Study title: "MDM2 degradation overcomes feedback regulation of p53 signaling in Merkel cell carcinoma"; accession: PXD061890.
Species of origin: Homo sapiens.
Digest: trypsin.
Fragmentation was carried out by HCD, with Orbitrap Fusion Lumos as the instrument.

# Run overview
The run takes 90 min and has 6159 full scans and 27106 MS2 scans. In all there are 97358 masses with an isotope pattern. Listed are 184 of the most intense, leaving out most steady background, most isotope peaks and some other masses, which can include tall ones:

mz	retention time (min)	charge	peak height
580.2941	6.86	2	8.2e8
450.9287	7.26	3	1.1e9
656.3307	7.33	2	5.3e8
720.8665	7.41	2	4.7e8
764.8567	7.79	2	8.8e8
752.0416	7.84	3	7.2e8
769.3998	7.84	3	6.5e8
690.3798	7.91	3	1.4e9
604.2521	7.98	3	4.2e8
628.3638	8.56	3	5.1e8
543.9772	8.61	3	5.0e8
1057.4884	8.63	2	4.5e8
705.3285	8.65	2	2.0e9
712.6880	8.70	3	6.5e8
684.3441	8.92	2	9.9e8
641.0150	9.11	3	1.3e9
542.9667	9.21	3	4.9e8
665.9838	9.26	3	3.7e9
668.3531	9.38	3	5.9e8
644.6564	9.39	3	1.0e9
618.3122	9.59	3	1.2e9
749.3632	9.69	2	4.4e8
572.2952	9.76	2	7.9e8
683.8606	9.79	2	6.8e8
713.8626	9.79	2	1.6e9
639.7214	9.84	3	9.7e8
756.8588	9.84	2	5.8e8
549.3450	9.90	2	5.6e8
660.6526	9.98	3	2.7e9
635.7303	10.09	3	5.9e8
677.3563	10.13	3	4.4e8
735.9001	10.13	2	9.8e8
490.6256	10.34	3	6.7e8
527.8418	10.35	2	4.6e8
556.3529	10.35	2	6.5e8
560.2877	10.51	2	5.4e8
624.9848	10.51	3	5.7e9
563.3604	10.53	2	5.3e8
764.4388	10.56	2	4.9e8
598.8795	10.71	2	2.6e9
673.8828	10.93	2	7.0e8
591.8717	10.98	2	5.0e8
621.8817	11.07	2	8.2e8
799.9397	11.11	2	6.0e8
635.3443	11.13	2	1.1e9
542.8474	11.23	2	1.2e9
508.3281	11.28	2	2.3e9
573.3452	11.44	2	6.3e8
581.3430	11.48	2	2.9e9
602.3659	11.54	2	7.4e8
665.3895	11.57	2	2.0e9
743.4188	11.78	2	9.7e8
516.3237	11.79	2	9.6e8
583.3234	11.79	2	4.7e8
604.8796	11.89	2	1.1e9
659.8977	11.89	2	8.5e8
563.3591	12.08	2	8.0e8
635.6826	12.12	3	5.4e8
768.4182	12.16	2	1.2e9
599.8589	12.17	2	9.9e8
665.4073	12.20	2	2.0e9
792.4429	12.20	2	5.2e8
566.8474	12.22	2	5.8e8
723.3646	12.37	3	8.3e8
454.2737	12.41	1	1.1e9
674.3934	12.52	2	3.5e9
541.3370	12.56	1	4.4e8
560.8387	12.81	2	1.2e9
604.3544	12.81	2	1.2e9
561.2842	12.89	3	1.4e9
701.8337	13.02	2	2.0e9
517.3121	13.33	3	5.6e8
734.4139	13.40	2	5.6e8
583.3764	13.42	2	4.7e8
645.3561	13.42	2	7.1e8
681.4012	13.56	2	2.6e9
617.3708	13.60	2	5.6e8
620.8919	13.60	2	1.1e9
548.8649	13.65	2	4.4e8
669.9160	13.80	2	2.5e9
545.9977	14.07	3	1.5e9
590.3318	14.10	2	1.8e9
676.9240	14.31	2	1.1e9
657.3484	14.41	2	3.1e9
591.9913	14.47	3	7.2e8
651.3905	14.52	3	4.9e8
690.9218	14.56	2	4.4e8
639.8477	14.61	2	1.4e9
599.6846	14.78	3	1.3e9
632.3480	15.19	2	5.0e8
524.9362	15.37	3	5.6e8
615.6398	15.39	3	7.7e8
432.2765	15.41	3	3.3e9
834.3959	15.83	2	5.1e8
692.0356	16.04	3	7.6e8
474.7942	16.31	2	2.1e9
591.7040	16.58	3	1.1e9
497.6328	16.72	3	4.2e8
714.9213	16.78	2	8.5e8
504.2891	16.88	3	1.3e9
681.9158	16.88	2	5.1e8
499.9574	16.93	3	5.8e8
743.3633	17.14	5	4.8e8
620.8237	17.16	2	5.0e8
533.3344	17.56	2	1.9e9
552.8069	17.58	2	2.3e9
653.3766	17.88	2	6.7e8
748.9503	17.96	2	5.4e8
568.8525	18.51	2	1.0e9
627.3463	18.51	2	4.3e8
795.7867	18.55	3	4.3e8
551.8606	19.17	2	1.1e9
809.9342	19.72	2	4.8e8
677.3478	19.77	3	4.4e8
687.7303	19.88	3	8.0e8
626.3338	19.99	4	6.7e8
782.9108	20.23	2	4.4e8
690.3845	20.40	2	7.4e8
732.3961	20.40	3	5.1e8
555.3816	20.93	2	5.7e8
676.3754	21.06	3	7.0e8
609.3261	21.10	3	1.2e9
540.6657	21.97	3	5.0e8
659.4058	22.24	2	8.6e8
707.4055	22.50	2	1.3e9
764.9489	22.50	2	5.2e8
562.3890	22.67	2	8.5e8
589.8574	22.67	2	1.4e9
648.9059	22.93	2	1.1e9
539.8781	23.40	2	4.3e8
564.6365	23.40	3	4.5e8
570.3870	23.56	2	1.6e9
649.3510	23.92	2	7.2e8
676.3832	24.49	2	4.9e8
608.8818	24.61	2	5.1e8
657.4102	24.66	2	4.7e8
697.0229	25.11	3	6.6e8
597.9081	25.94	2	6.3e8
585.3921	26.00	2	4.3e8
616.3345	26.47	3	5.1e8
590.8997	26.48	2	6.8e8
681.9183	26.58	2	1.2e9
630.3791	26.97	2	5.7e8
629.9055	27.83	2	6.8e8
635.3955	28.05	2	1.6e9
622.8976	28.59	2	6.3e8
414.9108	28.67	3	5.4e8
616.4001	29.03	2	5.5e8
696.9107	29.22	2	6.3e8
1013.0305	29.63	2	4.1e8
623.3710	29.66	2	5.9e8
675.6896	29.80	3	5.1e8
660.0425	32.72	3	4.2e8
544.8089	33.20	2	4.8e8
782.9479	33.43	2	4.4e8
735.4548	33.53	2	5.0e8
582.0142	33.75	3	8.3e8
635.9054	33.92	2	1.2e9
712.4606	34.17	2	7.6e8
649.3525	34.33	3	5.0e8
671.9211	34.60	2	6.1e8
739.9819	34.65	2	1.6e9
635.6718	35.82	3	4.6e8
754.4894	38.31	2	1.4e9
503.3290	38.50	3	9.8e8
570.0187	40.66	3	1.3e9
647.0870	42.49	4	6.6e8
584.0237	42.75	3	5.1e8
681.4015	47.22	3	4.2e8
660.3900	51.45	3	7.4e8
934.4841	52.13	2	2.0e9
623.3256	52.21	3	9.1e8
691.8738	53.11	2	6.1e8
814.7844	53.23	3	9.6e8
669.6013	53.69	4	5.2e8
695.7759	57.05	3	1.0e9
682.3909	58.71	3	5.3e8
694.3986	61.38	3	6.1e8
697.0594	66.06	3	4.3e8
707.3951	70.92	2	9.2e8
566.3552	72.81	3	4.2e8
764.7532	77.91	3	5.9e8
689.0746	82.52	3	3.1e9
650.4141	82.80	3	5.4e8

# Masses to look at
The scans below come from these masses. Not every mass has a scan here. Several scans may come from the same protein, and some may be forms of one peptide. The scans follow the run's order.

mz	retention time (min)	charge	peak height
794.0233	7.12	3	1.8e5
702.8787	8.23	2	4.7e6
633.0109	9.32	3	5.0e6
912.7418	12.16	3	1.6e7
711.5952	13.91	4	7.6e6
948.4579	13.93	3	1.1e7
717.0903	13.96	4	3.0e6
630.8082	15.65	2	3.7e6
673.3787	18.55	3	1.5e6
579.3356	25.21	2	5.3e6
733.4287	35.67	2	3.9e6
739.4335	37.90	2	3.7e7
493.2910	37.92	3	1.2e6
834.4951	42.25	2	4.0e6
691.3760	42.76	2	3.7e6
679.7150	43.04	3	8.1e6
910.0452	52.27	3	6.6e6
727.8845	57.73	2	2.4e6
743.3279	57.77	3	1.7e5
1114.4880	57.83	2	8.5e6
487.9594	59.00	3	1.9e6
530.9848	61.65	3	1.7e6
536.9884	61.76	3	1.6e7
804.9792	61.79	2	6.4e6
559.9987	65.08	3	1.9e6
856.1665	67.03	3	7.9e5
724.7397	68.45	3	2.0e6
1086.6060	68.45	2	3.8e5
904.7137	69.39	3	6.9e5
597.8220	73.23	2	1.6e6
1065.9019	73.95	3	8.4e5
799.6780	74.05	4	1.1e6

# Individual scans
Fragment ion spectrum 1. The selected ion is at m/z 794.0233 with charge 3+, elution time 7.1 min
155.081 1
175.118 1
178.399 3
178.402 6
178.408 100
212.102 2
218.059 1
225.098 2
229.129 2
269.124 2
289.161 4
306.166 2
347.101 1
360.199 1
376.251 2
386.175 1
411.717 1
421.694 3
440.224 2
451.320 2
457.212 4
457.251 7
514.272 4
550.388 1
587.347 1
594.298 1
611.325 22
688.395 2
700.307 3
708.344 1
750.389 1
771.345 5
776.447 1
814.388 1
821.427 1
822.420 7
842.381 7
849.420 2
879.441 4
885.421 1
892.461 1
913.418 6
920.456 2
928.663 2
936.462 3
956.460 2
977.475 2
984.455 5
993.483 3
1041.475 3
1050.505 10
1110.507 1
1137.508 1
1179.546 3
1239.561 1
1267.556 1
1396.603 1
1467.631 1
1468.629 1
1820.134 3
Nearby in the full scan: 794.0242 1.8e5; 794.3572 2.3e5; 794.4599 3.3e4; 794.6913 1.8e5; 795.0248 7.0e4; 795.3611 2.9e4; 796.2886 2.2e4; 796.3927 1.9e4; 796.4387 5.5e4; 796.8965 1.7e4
Leading candidate: (+42.01)-M(+15.99)DRPAAAAAAGC(+57.02)EGGGGPNPGPAGGR (near certain, 99%)
Assigned peaks:
y7	611.325
y13	1050.505
y9	822.420
b8	842.381
y5	457.251
b9	913.418
b7	771.345
b10	984.455
y6	514.272
y10	879.441
b9^2	457.212
y3	289.161
b8^2	421.694
b11	1041.475
y11	936.462
y14	1179.546
b6	700.307
y12	993.483
int. PN	212.102
y7^2	306.166
b11-CH4SO	977.475
a10	956.460
b9-CH4SO	849.420
b10-CH4SO	920.456
y5^2	229.129
int. GPN	269.124
y10^2	440.224
b7^2	386.175
y4	360.199
y1	175.118
a9	885.421
y7-NH3	594.298
a8	814.388
y8-NH3	708.344
b12-CH4SO	1137.508
int. GP	155.081
y17 isotope	1468.629
int. GC(+57.02)	218.059
y16	1396.603
int. GC(+57.02)E	347.101
y17	1467.631
y9^2	411.717

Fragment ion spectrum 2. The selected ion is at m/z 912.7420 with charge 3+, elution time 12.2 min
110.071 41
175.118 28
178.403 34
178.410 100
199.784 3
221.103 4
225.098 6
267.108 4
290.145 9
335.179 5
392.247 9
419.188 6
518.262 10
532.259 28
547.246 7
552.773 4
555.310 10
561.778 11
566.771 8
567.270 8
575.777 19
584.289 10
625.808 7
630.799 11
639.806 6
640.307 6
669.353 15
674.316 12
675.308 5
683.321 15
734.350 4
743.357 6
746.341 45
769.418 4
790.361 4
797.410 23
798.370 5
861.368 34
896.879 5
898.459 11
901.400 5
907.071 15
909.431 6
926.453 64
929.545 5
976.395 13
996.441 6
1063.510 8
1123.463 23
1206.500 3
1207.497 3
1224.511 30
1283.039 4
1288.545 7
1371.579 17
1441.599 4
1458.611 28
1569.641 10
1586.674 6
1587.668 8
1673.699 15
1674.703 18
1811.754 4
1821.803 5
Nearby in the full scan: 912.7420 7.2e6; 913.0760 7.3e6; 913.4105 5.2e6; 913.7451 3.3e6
Leading candidate: (+304.21)-SYNQEHSQSFTFDDAQQEDR (near certain, 99%)
Assigned peaks:
b5	926.453
y6	746.341
imm. H	110.071
y7	861.368
y10	1224.511
b6^2	532.259
y1	175.118
y12	1458.611
y9	1123.463
b4	797.410
b7^2	575.777
y14 isotope	1674.703
y11	1371.579
b3	669.353
p-NH3^3	907.071
b9^2	683.321
y14	1673.699
y8	976.395
b9-H2O^2	674.316
a5	898.459
b8-H2O^2	630.799
b2	555.310
y13-NH3	1569.641
y2	290.145
b1	392.247
b7-H2O^2 isotope	567.270
b6	1063.510
y13 isotope	1587.668
b7-H2O^2	566.771
y4	547.246
y3	419.188
b8^2 isotope	640.307
y13	1586.674
b8^2	639.806
int. HS	225.098
b5-NH3	909.431
y5	675.308
b11-H2O^2	798.370
y15-H2O^2	896.879
int. EH	267.108
a4	769.418
y10-H2O isotope	1207.497
y10-H2O	1206.500

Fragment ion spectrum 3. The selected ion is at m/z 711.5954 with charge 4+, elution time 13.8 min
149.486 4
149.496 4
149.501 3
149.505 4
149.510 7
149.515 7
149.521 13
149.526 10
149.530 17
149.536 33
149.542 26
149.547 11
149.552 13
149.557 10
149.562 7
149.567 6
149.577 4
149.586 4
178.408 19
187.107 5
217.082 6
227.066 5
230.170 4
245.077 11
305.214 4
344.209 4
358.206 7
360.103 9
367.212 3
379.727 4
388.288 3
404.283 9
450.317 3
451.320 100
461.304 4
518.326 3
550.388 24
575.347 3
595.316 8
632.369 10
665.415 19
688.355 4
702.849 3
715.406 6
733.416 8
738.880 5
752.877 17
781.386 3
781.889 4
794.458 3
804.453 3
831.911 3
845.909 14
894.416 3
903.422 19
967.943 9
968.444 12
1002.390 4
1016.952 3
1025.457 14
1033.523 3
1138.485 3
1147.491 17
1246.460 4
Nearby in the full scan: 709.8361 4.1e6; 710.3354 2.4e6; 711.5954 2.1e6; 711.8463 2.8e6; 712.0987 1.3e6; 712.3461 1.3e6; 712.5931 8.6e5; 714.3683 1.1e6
Leading candidate: (+304.21)-VGGGGTAGGDRWEGEDEDEDVK(+304.21) (near certain, 99%)
Assigned peaks:
y1	451.320
y2	550.388
b16^2	903.422
y3	665.415
b13^2	752.877
b20^2	1147.491
b18^2	1025.457
b15^2	845.909
b17^2 isotope	968.444
int. ED	245.077
b5	632.369
b1	404.283
b17^2	967.943
int. DED	360.103
b6	733.416
b11^2	595.316
b6-H2O	715.406
int. ED-CO	217.082
int. ED-H2O	227.066
intact tag	305.214
b12^2	688.355
b2	461.304
b14^2 isotope	781.889
b4	575.347
b3	518.326
b20-H2O^2	1138.485
y4	794.458
b16-H2O^2	894.416
b18-NH3^2	1016.952
b14^2	781.386
b10	1033.523
b7	804.453

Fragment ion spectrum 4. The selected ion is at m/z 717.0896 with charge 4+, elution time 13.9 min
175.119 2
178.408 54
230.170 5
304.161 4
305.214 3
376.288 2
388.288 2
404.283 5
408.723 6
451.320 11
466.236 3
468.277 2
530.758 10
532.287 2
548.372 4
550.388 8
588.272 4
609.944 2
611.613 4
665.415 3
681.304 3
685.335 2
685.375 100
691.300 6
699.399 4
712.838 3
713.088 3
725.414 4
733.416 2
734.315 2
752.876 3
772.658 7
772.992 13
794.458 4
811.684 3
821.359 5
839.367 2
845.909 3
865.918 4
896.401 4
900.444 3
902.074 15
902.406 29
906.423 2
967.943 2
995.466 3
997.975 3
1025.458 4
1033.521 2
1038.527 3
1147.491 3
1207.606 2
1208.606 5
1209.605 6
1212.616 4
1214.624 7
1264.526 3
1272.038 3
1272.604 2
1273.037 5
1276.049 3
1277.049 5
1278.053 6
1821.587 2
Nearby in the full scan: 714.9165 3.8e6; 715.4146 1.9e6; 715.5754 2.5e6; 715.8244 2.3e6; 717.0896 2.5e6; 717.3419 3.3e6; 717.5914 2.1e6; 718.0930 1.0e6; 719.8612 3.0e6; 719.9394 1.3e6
Relative to scan 3, the neutral mass is about 21.98 Da heavier. Shared peaks include scan 3's b10, b13^2, b15^2, b17^2, b18^2, y1, y2 and y3.
Leading candidate: (+304.21)-VGGGGTAGGDRWEGEDEDEDVK(+304.21) with a sodium ion in place of a proton (+21.982 Da); the site is not settled (very likely, 90%)
Assigned peaks:
y1	451.320
y6^2	530.758
y2	550.388
y4^2	408.723
y21^3	821.359
b1	404.283
y12^3	611.613
y7^2	588.272
b18^2	1025.458
intact tag	305.214
b13^2	752.876
p-NH3^4	712.838
p-NH3^4 isotope	713.088
y3	665.415
b15^2	845.909
y5^2	466.236
y9^2	681.304
b17^2	967.943
b10	1033.521
b6	733.416
a1	376.288

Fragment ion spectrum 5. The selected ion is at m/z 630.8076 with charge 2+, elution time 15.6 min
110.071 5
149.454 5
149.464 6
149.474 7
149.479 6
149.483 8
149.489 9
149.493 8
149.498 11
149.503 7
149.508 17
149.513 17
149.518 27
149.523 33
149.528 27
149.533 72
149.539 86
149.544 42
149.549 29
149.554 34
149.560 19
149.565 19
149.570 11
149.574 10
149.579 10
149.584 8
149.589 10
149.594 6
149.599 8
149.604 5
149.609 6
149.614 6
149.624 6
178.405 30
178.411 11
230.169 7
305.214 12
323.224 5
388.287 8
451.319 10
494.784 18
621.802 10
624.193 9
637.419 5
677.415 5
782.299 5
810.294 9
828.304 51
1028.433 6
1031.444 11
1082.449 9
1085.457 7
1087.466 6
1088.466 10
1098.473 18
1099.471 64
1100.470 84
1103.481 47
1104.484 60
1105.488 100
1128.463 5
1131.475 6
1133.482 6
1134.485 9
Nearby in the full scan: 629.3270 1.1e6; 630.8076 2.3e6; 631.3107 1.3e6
Leading candidate: no reliable match

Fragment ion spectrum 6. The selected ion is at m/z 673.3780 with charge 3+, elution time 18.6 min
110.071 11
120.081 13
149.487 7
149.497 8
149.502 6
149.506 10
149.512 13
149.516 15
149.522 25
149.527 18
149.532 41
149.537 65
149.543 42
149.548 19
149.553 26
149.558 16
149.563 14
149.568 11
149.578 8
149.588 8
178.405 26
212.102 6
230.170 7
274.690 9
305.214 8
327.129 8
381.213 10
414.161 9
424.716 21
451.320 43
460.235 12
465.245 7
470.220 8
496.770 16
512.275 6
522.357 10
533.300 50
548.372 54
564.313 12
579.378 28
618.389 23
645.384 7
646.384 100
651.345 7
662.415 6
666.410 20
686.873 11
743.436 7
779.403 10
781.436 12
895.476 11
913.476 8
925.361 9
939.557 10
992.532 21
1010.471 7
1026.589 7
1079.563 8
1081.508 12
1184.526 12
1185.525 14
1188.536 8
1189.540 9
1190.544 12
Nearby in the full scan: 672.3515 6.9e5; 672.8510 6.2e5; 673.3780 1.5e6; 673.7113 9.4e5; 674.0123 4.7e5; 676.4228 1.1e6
Leading candidate: (+304.21)-GGNLPPVSPNDSGAK(+304.21) (near certain, 99%)
Assigned peaks:
b4	646.384
b3	533.300
y1	451.320
y3	579.378
a4	618.389
y7	992.532
y4	666.410
y7^2	496.770
y5	781.436
y6	895.476
y11^2	686.873
y2	522.357
int. PPVS	381.213
b7	939.557
int. SPND	414.161
intact tag	305.214
y8	1079.563
int. PND	327.129
b8	1026.589
b5	743.436

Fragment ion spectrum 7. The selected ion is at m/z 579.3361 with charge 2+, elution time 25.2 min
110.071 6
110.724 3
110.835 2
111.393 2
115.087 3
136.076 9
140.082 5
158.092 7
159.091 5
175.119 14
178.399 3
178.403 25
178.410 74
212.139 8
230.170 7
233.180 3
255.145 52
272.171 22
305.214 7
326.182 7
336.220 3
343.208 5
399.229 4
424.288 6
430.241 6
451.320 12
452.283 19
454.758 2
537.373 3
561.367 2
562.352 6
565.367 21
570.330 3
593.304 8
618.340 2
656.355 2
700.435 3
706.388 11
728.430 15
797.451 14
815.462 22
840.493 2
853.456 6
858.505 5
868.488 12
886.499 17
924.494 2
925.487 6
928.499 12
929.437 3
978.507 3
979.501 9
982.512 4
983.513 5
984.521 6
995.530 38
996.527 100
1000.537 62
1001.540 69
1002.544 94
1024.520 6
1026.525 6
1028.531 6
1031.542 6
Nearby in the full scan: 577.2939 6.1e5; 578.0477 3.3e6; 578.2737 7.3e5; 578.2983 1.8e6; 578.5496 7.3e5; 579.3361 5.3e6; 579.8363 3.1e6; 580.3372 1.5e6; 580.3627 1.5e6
Leading candidate: (+304.21)-FLYSAPR (near certain, 99%)
Assigned peaks:
y2-NH3	255.145
b4	815.462
y2	272.171
b2	565.367
b1	452.283
b5	886.499
b3	728.430
b4-H2O	797.451
y1	175.119
b5-H2O	868.488
y6	706.388
imm. Y	136.076
y5	593.304
intact tag	305.214
y3-NH3	326.182
y1-NH3	158.092
a1	424.288
y4	430.241
y3	343.208
a5	858.505
p-H2O^2	570.330
a2	537.373
a3	700.435

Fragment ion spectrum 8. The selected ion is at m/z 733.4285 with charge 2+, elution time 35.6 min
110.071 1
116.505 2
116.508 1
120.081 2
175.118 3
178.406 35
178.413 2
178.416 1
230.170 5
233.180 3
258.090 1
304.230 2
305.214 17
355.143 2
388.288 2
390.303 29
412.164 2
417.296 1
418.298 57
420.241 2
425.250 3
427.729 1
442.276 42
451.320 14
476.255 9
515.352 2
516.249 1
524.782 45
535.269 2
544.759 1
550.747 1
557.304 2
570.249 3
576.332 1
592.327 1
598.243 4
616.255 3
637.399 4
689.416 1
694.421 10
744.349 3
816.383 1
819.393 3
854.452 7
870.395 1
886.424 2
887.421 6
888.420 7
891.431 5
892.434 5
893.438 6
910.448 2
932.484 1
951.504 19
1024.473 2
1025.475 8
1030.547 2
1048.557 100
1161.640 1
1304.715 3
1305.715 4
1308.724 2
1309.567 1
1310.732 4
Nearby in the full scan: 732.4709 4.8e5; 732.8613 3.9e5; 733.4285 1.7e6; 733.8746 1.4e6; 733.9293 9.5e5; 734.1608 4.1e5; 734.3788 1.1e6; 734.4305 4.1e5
Leading candidate: (+304.21)-IPPC(+57.02)GWK(+304.21) (near certain, 99%)
Assigned peaks:
y6	1048.557
b1	418.298
y6^2	524.782
a1	390.303
y5	951.504
intact tag	305.214
y1	451.320
y3	694.421
y5^2	476.255
y4	854.452
y2	637.399
int. PPC(+57.02)GW	598.243
int. PPC(+57.02)	355.143
int. PPC(+57.02)G	412.164
b2	515.352
int. PC(+57.02)	258.090
y4^2	427.729

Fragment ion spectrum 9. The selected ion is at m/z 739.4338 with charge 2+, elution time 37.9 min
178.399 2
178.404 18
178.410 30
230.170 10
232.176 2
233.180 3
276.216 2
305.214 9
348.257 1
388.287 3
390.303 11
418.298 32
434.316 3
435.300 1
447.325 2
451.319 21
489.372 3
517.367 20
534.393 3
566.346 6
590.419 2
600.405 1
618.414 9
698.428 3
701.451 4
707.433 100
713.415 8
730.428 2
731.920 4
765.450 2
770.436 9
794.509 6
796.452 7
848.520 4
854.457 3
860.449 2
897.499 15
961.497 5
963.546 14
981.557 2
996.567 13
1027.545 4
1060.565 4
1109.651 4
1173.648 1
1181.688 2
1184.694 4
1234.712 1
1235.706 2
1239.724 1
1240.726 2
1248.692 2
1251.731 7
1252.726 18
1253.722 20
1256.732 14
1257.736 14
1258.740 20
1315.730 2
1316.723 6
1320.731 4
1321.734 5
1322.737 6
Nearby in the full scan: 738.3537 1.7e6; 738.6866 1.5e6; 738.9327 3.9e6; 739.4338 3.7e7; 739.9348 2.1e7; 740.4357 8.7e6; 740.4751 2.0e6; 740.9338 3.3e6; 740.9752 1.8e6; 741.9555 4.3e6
Leading candidate: (+304.21)-LVTM(+15.99)FDK(+304.21) (near certain, 99%)
Assigned peaks:
p-CH4SO^2	707.433
b1	418.298
y1	451.319
b2	517.367
y5-CH4SO	897.499
b6-CH4SO	963.546
y6-CH4SO	996.567
a1	390.303
b3	618.414
intact tag	305.214
y3	713.415
y4-CH4SO	796.452
y2	566.346
y5	961.497
b6	1027.545
b4-CH4SO	701.451
y6	1060.565
b5-CH4SO	848.520
a2	489.372
b4	765.450
y4	860.449
a3	590.419
p-H2O^2	730.428
b3-H2O	600.405

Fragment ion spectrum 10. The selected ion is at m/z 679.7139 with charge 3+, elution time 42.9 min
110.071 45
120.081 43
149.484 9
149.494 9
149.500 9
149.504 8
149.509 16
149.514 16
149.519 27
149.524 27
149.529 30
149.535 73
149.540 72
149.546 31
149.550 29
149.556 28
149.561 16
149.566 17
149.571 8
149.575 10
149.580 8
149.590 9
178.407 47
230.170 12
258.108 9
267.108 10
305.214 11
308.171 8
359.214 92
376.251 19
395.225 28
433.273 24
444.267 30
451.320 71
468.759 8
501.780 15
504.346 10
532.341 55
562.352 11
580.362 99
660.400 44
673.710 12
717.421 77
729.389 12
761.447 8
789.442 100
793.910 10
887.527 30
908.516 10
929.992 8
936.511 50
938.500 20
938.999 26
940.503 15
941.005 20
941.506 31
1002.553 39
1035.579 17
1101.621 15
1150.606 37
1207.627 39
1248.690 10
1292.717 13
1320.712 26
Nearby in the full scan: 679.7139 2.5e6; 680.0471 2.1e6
Leading candidate: (+304.21)-AGVQEFVDGLHEK(+304.21) (near certain, 99%)
Assigned peaks:
b5	789.442
y2	580.362
y3^2	359.214
y3	717.421
y1	451.320
b3	532.341
b6	936.511
imm. H	110.071
b4	660.400
imm. F	120.081
y6	1002.553
b9	1207.627
b8	1150.606
y5	887.527
y5^2	444.267
b10	1320.712
b2	433.273
b1	376.251
b7	1035.579
y7	1101.621
y6^2	501.780
a10	1292.717
p-H2O^3	673.710
b11^2	729.389
y2-H2O	562.352
intact tag	305.214
y8	1248.690
a6	908.516
int. HE	267.108
a3	504.346
b12^2	793.910
int. QE	258.108
int. GLH	308.171
a5	761.447

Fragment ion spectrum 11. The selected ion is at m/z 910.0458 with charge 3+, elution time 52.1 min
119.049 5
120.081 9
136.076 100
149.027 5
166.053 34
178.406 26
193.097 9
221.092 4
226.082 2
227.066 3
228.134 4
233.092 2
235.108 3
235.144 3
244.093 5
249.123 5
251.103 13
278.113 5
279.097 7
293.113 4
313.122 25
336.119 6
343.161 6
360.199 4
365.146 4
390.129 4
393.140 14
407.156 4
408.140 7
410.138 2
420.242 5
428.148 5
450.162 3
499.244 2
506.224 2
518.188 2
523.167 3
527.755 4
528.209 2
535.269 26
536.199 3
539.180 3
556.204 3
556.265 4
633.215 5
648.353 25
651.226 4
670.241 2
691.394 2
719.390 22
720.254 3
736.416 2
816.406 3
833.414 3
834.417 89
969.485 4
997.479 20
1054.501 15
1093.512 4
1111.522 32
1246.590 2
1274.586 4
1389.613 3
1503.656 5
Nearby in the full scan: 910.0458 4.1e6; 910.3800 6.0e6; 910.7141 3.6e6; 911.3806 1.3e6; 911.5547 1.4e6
Leading candidate: (+304.21)-DDLADYGGYDGGYVQDYEDFM(+15.99) (near certain, 99%)
Assigned peaks:
imm. Y	136.076
b5	834.417
y1	166.053
b8	1111.522
b2	535.269
b3	648.353
y2	313.122
b4	719.390
b6	997.479
b7	1054.501
int. DYGG	393.140
int. DY-CO	251.103
imm. F	120.081
int. YG-CO	193.097
int. DYE	408.140
int. DY	279.097
int. VQD	343.161
int. DYG	336.119
int. QD	244.093
y2-CH4SO	249.123
int. YGG	278.113
b12	1503.656
b1	420.242
y3	428.148
int. YE	293.113
int. DYE-H2O	390.129
b9	1274.586
int. QDY	407.156
int. YG	221.092
b8-H2O	1093.512
a6	969.485
int. VQ	228.134
b10	1389.613
int. DYED	523.167
b5-H2O	816.406
y4-H2O	539.180
int. QDYE	536.199
y5	720.254
a4	691.394
int. YVQD	506.224
a9	1246.590
y3-H2O	410.138

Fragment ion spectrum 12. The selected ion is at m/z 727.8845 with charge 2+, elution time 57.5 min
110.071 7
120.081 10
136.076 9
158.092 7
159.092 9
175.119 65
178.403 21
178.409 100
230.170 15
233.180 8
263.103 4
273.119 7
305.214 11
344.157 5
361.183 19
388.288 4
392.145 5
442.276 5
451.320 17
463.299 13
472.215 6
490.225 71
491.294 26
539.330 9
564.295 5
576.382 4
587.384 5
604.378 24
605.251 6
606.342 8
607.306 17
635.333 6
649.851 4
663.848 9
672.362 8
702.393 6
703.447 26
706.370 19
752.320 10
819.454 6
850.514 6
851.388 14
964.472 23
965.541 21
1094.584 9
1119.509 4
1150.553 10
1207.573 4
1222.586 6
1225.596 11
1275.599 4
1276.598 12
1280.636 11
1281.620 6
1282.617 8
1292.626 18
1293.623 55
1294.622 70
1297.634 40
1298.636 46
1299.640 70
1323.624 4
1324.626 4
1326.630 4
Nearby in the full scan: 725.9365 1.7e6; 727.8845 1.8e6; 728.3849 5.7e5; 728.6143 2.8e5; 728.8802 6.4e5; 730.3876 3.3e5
Leading candidate: (+304.21)-WLVFDEADR (near certain, 99%)
Assigned peaks:
y4	490.225
y1	175.119
b1	491.294
b3	703.447
b2	604.378
y8	964.472
b5	965.541
y3	361.183
y7	851.388
a1	463.299
intact tag	305.214
b8	1280.636
imm. F	120.081
y6	752.320
imm. W	159.092
b6	1094.584
y1-NH3	158.092
y2-NH3	273.119
y4-H2O	472.215
b4	850.514
y5	605.251
y3-NH3	344.157
int. FDE	392.145
a2	576.382

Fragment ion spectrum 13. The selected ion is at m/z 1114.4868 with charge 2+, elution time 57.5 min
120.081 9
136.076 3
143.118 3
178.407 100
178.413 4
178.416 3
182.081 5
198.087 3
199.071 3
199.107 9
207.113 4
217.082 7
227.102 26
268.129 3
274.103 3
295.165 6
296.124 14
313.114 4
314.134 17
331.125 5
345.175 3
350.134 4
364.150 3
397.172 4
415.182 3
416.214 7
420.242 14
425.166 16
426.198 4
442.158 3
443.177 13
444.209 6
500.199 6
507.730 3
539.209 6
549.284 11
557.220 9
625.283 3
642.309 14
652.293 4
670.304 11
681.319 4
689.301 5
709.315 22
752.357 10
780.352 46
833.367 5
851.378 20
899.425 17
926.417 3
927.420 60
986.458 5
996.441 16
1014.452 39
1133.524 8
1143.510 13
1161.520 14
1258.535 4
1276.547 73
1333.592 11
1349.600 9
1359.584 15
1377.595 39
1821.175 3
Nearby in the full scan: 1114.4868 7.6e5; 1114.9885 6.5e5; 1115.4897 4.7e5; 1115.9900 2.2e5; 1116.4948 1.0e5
Leading candidate: (+304.21)-DEC(+57.02)AFSFDTPESEGGLY (near certain, 99%)
Assigned peaks:
b8	1276.547
b5	927.420
b4	780.352
b6	1014.452
b9	1377.595
int. PE	227.102
b3	709.315
y8	851.378
int. DTP	314.134
a5	899.425
b6-H2O	996.441
b9-H2O	1359.584
int. DTP-H2O	296.124
b7	1161.520
b1	420.242
b7-H2O	1143.510
int. DTPE	443.177
b2	549.284
a4	752.357
int. PESEGG	557.220
imm. F	120.081
int. TP	199.107
a9	1349.600
a7	1133.524
int. DT	217.082
int. PESEG	500.199
y2	295.165
y1	182.081
a6	986.458
y8-H2O	833.367
int. SEGG	331.125
a3	681.319
b8-H2O	1258.535
int. SFD	350.134
int. TPES	415.182
int. FDT	364.150
imm. Y	136.076
int. SEG	274.103
y6	625.283
int. DT-H2O	199.071

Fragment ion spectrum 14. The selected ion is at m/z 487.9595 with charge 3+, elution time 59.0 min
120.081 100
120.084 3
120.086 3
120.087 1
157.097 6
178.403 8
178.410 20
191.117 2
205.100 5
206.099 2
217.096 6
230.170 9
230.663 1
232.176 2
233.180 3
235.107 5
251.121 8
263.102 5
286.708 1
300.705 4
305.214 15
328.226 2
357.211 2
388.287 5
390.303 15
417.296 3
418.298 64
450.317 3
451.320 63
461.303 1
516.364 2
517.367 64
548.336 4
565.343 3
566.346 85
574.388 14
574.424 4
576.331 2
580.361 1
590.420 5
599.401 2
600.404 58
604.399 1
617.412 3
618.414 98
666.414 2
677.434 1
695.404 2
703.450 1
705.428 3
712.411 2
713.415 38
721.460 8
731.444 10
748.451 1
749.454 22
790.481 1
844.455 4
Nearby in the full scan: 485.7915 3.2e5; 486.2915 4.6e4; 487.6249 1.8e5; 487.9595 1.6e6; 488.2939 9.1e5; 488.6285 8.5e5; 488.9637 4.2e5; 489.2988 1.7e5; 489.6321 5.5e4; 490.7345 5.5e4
Against scan 9, the neutral mass is about 16.00 Da lighter. The peaks in common include scan 9's b1, b2, b3, y1, y2 and y3. Shifted by that mass: that scan's b4 to 749.454, y4 to 844.455.
Leading candidate: (+304.21)-LVTMFDK(+304.21) (near certain, 99%)
Assigned peaks:
imm. F	120.081
b3	618.414
y2	566.346
b1	418.298
b2	517.367
y1	451.320
b3-H2O	600.404
y3	713.415
b4	749.454
a1	390.303
intact tag	305.214
b4-H2O	731.444
a4	721.460
a3	590.420
int. FD-CO	235.107
int. FD	263.102
y4	844.455
y2-H2O	548.336
y3^2	357.211
y3-H2O	695.404

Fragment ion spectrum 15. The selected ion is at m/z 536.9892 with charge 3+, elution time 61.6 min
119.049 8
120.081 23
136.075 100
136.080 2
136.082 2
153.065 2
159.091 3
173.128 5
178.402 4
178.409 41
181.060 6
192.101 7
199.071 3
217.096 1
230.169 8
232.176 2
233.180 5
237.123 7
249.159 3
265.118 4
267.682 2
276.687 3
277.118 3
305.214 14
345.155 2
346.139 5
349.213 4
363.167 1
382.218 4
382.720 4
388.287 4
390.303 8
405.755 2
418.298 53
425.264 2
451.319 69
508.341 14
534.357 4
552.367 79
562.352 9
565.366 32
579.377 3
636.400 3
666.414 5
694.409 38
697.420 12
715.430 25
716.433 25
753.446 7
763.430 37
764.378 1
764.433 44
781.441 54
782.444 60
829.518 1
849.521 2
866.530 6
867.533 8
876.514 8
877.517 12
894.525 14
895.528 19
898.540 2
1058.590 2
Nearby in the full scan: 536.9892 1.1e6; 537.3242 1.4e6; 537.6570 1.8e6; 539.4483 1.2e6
Leading candidate: (+304.21)-LFESLYTK(+304.21) (near certain, 99%)
Assigned peaks:
imm. Y	136.075
y2	552.367
y1	451.319
b4	781.441
b1	418.298
b3	694.409
b4-H2O	763.430
b2	565.366
y3	715.430
imm. F	120.081
intact tag	305.214
b5	894.525
y3-H2O	697.420
a1	390.303
b5-H2O	876.514
a4	753.446
int. YT-CO	237.123
a5	866.530
a3	666.414
int. YT	265.118
y2-H2O	534.357
y3-H2O^2	349.213
int. FE	277.118
y2^2	276.687
y2-H2O^2	267.682
y4-H2O^2	405.755

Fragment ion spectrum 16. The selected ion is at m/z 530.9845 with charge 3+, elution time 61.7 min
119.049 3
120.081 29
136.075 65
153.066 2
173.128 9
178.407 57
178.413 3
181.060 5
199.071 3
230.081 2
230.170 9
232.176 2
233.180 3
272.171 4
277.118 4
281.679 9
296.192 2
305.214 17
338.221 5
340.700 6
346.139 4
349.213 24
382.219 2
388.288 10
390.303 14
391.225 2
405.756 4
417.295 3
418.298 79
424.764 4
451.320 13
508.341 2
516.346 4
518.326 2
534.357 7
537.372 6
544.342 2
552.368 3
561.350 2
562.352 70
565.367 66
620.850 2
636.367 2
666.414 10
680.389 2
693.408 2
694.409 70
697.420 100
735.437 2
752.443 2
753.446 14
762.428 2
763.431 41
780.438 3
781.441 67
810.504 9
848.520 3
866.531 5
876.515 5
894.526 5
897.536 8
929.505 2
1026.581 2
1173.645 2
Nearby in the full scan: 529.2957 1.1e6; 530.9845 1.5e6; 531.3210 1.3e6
Against scan 15, this peptide measures about 18.01 Da lighter. The peaks in common include scan 15's b1, b2, b3, b4, b5 and y1. Shifted by that mass: that scan's y2 to 534.357, y3 to 697.420.
Leading candidate: (+304.21)-LFESLYT(-18.01)K(+304.21) (very likely, 90%)
Assigned peaks:
y3	697.420
b1	418.298
b3	694.409
b4	781.441
b2	565.367
imm. Y	136.075
b4-H2O	763.431
imm. F	120.081
y3^2	349.213
intact tag	305.214
a4	753.446
a1	390.303
y1	451.320
a3	666.414
y4	810.504
y5	897.536
y2	534.357
a2	537.372
y3-NH3^2	340.700
a5	866.531
b5-H2O	876.515
b5	894.526
int. FE	277.118
y4^2	405.756
y2-H2O	516.346
y6	1026.581
y3-NH3	680.389
y7	1173.645

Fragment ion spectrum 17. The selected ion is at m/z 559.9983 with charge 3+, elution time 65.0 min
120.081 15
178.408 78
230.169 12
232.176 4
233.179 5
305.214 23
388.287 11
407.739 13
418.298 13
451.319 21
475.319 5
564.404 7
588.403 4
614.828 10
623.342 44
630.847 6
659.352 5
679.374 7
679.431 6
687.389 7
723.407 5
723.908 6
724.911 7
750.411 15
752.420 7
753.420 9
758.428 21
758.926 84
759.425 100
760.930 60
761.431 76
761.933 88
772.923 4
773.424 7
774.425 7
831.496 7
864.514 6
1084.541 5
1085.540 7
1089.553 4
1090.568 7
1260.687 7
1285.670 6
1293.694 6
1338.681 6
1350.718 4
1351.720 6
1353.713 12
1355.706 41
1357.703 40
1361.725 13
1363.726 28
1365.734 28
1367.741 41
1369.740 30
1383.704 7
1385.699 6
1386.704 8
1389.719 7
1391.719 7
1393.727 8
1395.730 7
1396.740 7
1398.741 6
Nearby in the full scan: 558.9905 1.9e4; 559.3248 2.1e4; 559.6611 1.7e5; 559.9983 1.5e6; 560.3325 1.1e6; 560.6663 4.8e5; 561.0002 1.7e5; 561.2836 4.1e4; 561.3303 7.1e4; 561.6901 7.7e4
Leading candidate: not identified

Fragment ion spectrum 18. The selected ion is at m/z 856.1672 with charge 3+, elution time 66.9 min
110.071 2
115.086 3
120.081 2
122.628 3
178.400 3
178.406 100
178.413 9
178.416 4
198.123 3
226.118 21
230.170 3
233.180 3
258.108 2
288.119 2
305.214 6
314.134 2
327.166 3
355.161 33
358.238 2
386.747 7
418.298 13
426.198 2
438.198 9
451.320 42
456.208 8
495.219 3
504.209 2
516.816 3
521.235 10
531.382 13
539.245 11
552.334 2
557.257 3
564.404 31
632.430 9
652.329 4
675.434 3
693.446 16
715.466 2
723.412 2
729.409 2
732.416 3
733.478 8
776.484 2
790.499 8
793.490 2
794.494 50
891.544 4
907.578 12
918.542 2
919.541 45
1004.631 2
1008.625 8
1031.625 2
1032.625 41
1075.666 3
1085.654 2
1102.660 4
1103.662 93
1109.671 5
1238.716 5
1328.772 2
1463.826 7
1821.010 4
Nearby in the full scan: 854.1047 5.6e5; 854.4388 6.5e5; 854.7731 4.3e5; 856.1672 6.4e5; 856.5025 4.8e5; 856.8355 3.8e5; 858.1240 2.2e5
Leading candidate: (+304.21)-IITTGELAPQETTITEIK(+304.21) (near certain, 99%)
Assigned peaks:
b8	1103.662
y4	794.494
b6	919.541
y1	451.320
b7	1032.625
int. PQE	355.161
y2	564.404
int. PQ	226.118
y3	693.446
b2	531.382
b1	418.298
y5	907.578
b3	632.430
b5	790.499
b4	733.478
y6	1008.625
int. PQET	456.208
y10	1463.826
intact tag	305.214
y7	1109.671
y8	1238.716
a6	891.544
int. PQ-CO	198.123
a8	1075.666
y10^2	732.416
y3-H2O	675.434
int. PQETT	557.257
int. QE	258.108
b8-H2O	1085.654
y4-H2O	776.484
a7	1004.631
b4-H2O	715.466
b10	1328.772
int. TGE	288.119
int. APQE	426.198
y10-H2O^2	723.412

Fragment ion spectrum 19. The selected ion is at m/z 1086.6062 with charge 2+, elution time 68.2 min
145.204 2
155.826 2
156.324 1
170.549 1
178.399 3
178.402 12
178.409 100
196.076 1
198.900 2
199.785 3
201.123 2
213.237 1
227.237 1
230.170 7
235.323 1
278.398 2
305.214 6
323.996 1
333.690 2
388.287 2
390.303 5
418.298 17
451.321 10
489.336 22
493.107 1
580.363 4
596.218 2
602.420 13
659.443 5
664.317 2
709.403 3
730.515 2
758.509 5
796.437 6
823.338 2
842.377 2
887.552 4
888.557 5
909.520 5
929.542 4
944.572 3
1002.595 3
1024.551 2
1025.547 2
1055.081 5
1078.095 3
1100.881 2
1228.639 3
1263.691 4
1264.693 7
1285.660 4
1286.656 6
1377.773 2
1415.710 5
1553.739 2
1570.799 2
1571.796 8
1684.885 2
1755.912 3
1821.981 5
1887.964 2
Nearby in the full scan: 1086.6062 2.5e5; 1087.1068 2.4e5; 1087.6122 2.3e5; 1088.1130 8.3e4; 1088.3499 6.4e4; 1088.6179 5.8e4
Leading candidate: (+304.21)-LAIGVEGGFDLSEEK(+304.21) (near certain, 99%)
Assigned peaks:
b2	489.336
b1	418.298
b3	602.420
y1	451.321
y9 isotope	1286.656
intact tag	305.214
y4	796.437
y5	909.520
a1	390.303
b5	758.509
b6 isotope	888.557
b4	659.443
y9	1285.660
b6	887.552
y2	580.363
b10	1263.691
y3	709.403
y8	1228.639
p-NH3^2	1078.095
b7	944.572
y12	1570.799
y6 isotope	1025.547
y6	1024.551
a5	730.515

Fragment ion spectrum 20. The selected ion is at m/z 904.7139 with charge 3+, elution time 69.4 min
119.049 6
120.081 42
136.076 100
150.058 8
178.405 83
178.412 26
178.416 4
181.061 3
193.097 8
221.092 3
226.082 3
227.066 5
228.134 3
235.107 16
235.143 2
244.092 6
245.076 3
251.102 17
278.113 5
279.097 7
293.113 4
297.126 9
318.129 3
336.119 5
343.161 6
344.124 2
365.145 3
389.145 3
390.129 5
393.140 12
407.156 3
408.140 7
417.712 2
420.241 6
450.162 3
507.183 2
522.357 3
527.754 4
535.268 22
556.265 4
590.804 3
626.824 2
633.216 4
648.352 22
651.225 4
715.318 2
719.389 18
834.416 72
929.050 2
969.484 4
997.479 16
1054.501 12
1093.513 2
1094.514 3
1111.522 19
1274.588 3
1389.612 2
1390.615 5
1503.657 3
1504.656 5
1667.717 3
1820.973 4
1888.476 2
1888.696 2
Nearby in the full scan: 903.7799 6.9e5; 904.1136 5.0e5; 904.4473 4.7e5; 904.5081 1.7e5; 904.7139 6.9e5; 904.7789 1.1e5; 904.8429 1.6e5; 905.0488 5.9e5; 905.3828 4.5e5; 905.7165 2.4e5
Compared with scan 11, the neutral mass is about 16.00 Da lighter. Shared peaks include scan 11's b4, b5, b6, b7, b8, b9, b10 and b12. Moved by the same mass: scan 11's y1 to 150.058, y2 to 297.126.
Leading candidate: (+304.21)-DDLADYGGYDGGYVQDYEDFM (near certain, 99%)
Assigned peaks:
imm. Y	136.076
b5	834.416
imm. F	120.081
b2	535.268
b3	648.352
b8	1111.522
b4	719.389
int. DY-CO	251.102
b6	997.479
b7	1054.501
int. DYGG	393.140
y2	297.126
y1	150.058
int. YG-CO	193.097
int. DY	279.097
int. DYE	408.140
int. QD	244.092
int. VQD	343.161
b1	420.241
int. YGG	278.113
int. DYE-H2O	390.129
int. DYG	336.119
int. ED-H2O	227.066
int. YE	293.113
a6	969.484
b9	1274.588
int. QDY	407.156
int. VQ	228.134
int. ED	245.076
b8-H2O isotope	1094.514
int. YG	221.092
b12	1503.657
b8-H2O	1093.513
b10	1389.612

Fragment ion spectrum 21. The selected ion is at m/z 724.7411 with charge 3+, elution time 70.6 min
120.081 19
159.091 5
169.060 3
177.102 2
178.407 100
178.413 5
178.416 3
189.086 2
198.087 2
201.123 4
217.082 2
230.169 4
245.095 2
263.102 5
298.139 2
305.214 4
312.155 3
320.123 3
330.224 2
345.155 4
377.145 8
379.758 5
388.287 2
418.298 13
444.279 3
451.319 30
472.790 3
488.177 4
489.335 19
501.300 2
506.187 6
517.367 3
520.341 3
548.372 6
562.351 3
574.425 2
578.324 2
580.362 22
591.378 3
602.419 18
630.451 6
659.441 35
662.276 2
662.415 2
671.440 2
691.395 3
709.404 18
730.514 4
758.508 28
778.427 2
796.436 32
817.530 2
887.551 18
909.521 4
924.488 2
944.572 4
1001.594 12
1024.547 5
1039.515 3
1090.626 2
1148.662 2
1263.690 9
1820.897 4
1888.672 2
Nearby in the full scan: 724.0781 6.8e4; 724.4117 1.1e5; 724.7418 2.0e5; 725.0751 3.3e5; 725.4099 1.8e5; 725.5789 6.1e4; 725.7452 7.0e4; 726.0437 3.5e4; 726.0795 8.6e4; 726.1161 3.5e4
The same neutral mass as scan 19, in a different charge state, but 2 min later. Recurring here: scan 19's b7, b10, y1, y2, y3, y4, y5 and y6.
Leading candidate: (+304.21)-LAIGVEGGFDLSEEK(+304.21) (near certain, 99%)
Assigned peaks:
b4	659.441
y4	796.436
y1	451.319
b5	758.508
y2	580.362
imm. F	120.081
b2	489.335
b6	887.551
y3	709.404
b3	602.419
b1	418.298
b8	1001.594
b10	1263.690
int. GGFD	377.145
int. FD	263.102
y6	1024.547
intact tag	305.214
y5	909.521
b7	944.572
a5	730.514
int. LS	201.123
int. GFD	320.123
y3-H2O	691.395
y2-H2O	562.351
y4-H2O	778.427
int. SE-CO	189.086
a3	574.425
int. SE	217.082
b9	1148.662

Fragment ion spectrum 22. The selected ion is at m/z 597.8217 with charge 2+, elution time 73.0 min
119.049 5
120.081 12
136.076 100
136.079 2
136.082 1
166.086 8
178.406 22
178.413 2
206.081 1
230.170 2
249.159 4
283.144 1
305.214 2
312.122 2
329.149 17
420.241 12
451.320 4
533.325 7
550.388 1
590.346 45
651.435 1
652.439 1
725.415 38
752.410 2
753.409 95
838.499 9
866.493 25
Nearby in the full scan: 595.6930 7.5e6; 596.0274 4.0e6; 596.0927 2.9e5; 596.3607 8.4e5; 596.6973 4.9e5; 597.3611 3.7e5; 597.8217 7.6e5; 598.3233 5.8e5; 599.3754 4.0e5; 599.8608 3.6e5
Leading candidate: (+304.21)-DLGYIYF (near certain, 99%)
Assigned peaks:
imm. Y	136.076
b4	753.409
b3	590.346
a4	725.415
b5	866.493
y2	329.149
b1	420.241
imm. F	120.081
a5	838.499
y1	166.086
b2	533.325
intact tag	305.214

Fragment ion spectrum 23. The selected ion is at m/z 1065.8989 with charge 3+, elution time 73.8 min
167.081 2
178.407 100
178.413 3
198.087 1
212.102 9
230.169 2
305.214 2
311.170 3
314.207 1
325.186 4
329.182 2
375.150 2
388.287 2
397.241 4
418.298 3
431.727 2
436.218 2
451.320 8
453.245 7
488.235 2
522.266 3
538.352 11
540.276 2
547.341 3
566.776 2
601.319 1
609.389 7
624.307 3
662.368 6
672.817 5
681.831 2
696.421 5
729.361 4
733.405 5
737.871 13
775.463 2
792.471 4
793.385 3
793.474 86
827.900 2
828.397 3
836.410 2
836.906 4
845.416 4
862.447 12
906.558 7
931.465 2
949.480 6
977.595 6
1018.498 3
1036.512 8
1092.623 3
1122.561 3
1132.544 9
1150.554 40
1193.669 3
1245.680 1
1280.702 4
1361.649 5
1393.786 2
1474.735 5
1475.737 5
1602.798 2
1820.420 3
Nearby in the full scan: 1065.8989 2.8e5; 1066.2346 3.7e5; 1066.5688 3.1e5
Leading candidate: (+304.21)-LEDAESSNPNLQSLLSTDALPSASK(+304.21) (near certain, 99%)
Assigned peaks:
y5	793.474
b8	1150.554
b5	862.447
y2	538.352
b8-H2O	1132.544
int. NP	212.102
b7	1036.512
y1	451.320
int. PNLQ	453.245
y6	906.558
y3	609.389
b3	662.368
b6	949.480
y7	977.595
b4	733.405
b11 isotope	1475.737
b11	1474.735
y4	696.421
b10	1361.649
y10	1280.702
int. PNL	325.186
y5^2	397.241
b7-H2O	1018.498
a8	1122.561
y8	1092.623
b1	418.298
y9	1193.669
int. LQS-H2O	311.170
b2	547.341
int. AESS	375.150
y5-H2O	775.463
y11	1393.786
b12	1602.798
b6-H2O	931.465
intact tag	305.214
int. LQS	329.182
int. PNLQS	540.276
int. SLL	314.207

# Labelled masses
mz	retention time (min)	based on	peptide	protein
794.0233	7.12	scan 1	(+42.01)-M(+15.99)DRPAAAAAAGC(+57.02)EGGGGPNPGPAGGR	MTMR1
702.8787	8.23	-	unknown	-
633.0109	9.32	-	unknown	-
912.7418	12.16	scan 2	(+304.21)-SYNQEHSQSFTFDDAQQEDR	RIC8A
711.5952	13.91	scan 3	(+304.21)-VGGGGTAGGDRWEGEDEDEDVK(+304.21)	EIF3J
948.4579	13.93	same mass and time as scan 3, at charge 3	(+304.21)-VGGGGTAGGDRWEGEDEDEDVK(+304.21)	EIF3J
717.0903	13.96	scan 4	(+304.21)-VGGGGTAGGDRWEGEDEDEDVK(+304.21) with a sodium ion in place of a proton (+21.982 Da) (unlocalised)	EIF3J
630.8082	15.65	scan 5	unknown	-
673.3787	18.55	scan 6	(+304.21)-GGNLPPVSPNDSGAK(+304.21)	TASOR
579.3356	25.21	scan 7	(+304.21)-FLYSAPR	TASOR
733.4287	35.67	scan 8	(+304.21)-IPPC(+57.02)GWK(+304.21)	USP5
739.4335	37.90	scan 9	(+304.21)-LVTM(+15.99)FDK(+304.21)	RIC8A
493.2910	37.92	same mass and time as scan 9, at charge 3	(+304.21)-LVTM(+15.99)FDK(+304.21)	RIC8A
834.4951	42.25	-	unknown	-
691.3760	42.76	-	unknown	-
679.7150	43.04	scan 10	(+304.21)-AGVQEFVDGLHEK(+304.21)	TASOR
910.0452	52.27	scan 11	(+304.21)-DDLADYGGYDGGYVQDYEDFM(+15.99)	EIF3J
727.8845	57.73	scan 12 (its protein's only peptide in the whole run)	(+304.21)-WLVFDEADR	DDX31 (rests on one peptide)
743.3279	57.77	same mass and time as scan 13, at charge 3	(+304.21)-DEC(+57.02)AFSFDTPESEGGLY	USP5
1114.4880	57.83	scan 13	(+304.21)-DEC(+57.02)AFSFDTPESEGGLY	USP5
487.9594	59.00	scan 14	(+304.21)-LVTMFDK(+304.21)	RIC8A
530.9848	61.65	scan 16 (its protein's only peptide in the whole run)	(+304.21)-LFESLYT(-18.01)K(+304.21)	RBM27 (rests on one peptide)
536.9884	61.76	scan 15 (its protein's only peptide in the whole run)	(+304.21)-LFESLYTK(+304.21)	RBM27 (rests on one peptide)
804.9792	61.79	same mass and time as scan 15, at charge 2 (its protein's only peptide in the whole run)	(+304.21)-LFESLYTK(+304.21)	RBM27 (rests on one peptide)
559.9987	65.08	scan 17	unknown	-
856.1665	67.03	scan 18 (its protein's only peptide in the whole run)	(+304.21)-IITTGELAPQETTITEIK(+304.21)	AK5 (rests on one peptide)
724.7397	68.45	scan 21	(+304.21)-LAIGVEGGFDLSEEK(+304.21)	USP5
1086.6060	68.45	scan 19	(+304.21)-LAIGVEGGFDLSEEK(+304.21)	USP5
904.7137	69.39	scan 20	(+304.21)-DDLADYGGYDGGYVQDYEDFM	EIF3J
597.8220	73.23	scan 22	(+304.21)-DLGYIYF	USP5
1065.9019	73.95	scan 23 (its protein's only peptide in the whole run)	(+304.21)-LEDAESSNPNLQSLLSTDALPSASK(+304.21)	ASF1A (rests on one peptide)
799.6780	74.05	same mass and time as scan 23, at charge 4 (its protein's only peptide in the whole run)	(+304.21)-LEDAESSNPNLQSLLSTDALPSASK(+304.21)	ASF1A (rests on one peptide)

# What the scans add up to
- Scans 2, 9 and 14: 2 peptides of Chaperone Ric-8A (RIC8A, Q9NPQ8). These scans cover residues 24-43 and 483-489 of its 531 residues.
- Scans 3, 4, 11 and 20: 2 peptides of Eukaryotic translation initiation factor 3 subunit J (EIF3J, O75822). These scans cover residues 28-49 and 238-258 of its 258 residues.
- Scans 6, 7 and 10: 3 peptides of Protein TASOR (TASOR, Q9UK61). These scans cover residues 587-593, 1072-1084 and 1096-1110 of its 1670 residues.
- Scans 8, 13, 19, 21 and 22: 4 peptides of Ubiquitin carboxyl-terminal hydrolase 5 (USP5, P45974). These scans cover residues 28-44, 99-113, 192-198 and 846-852 of its 858 residues.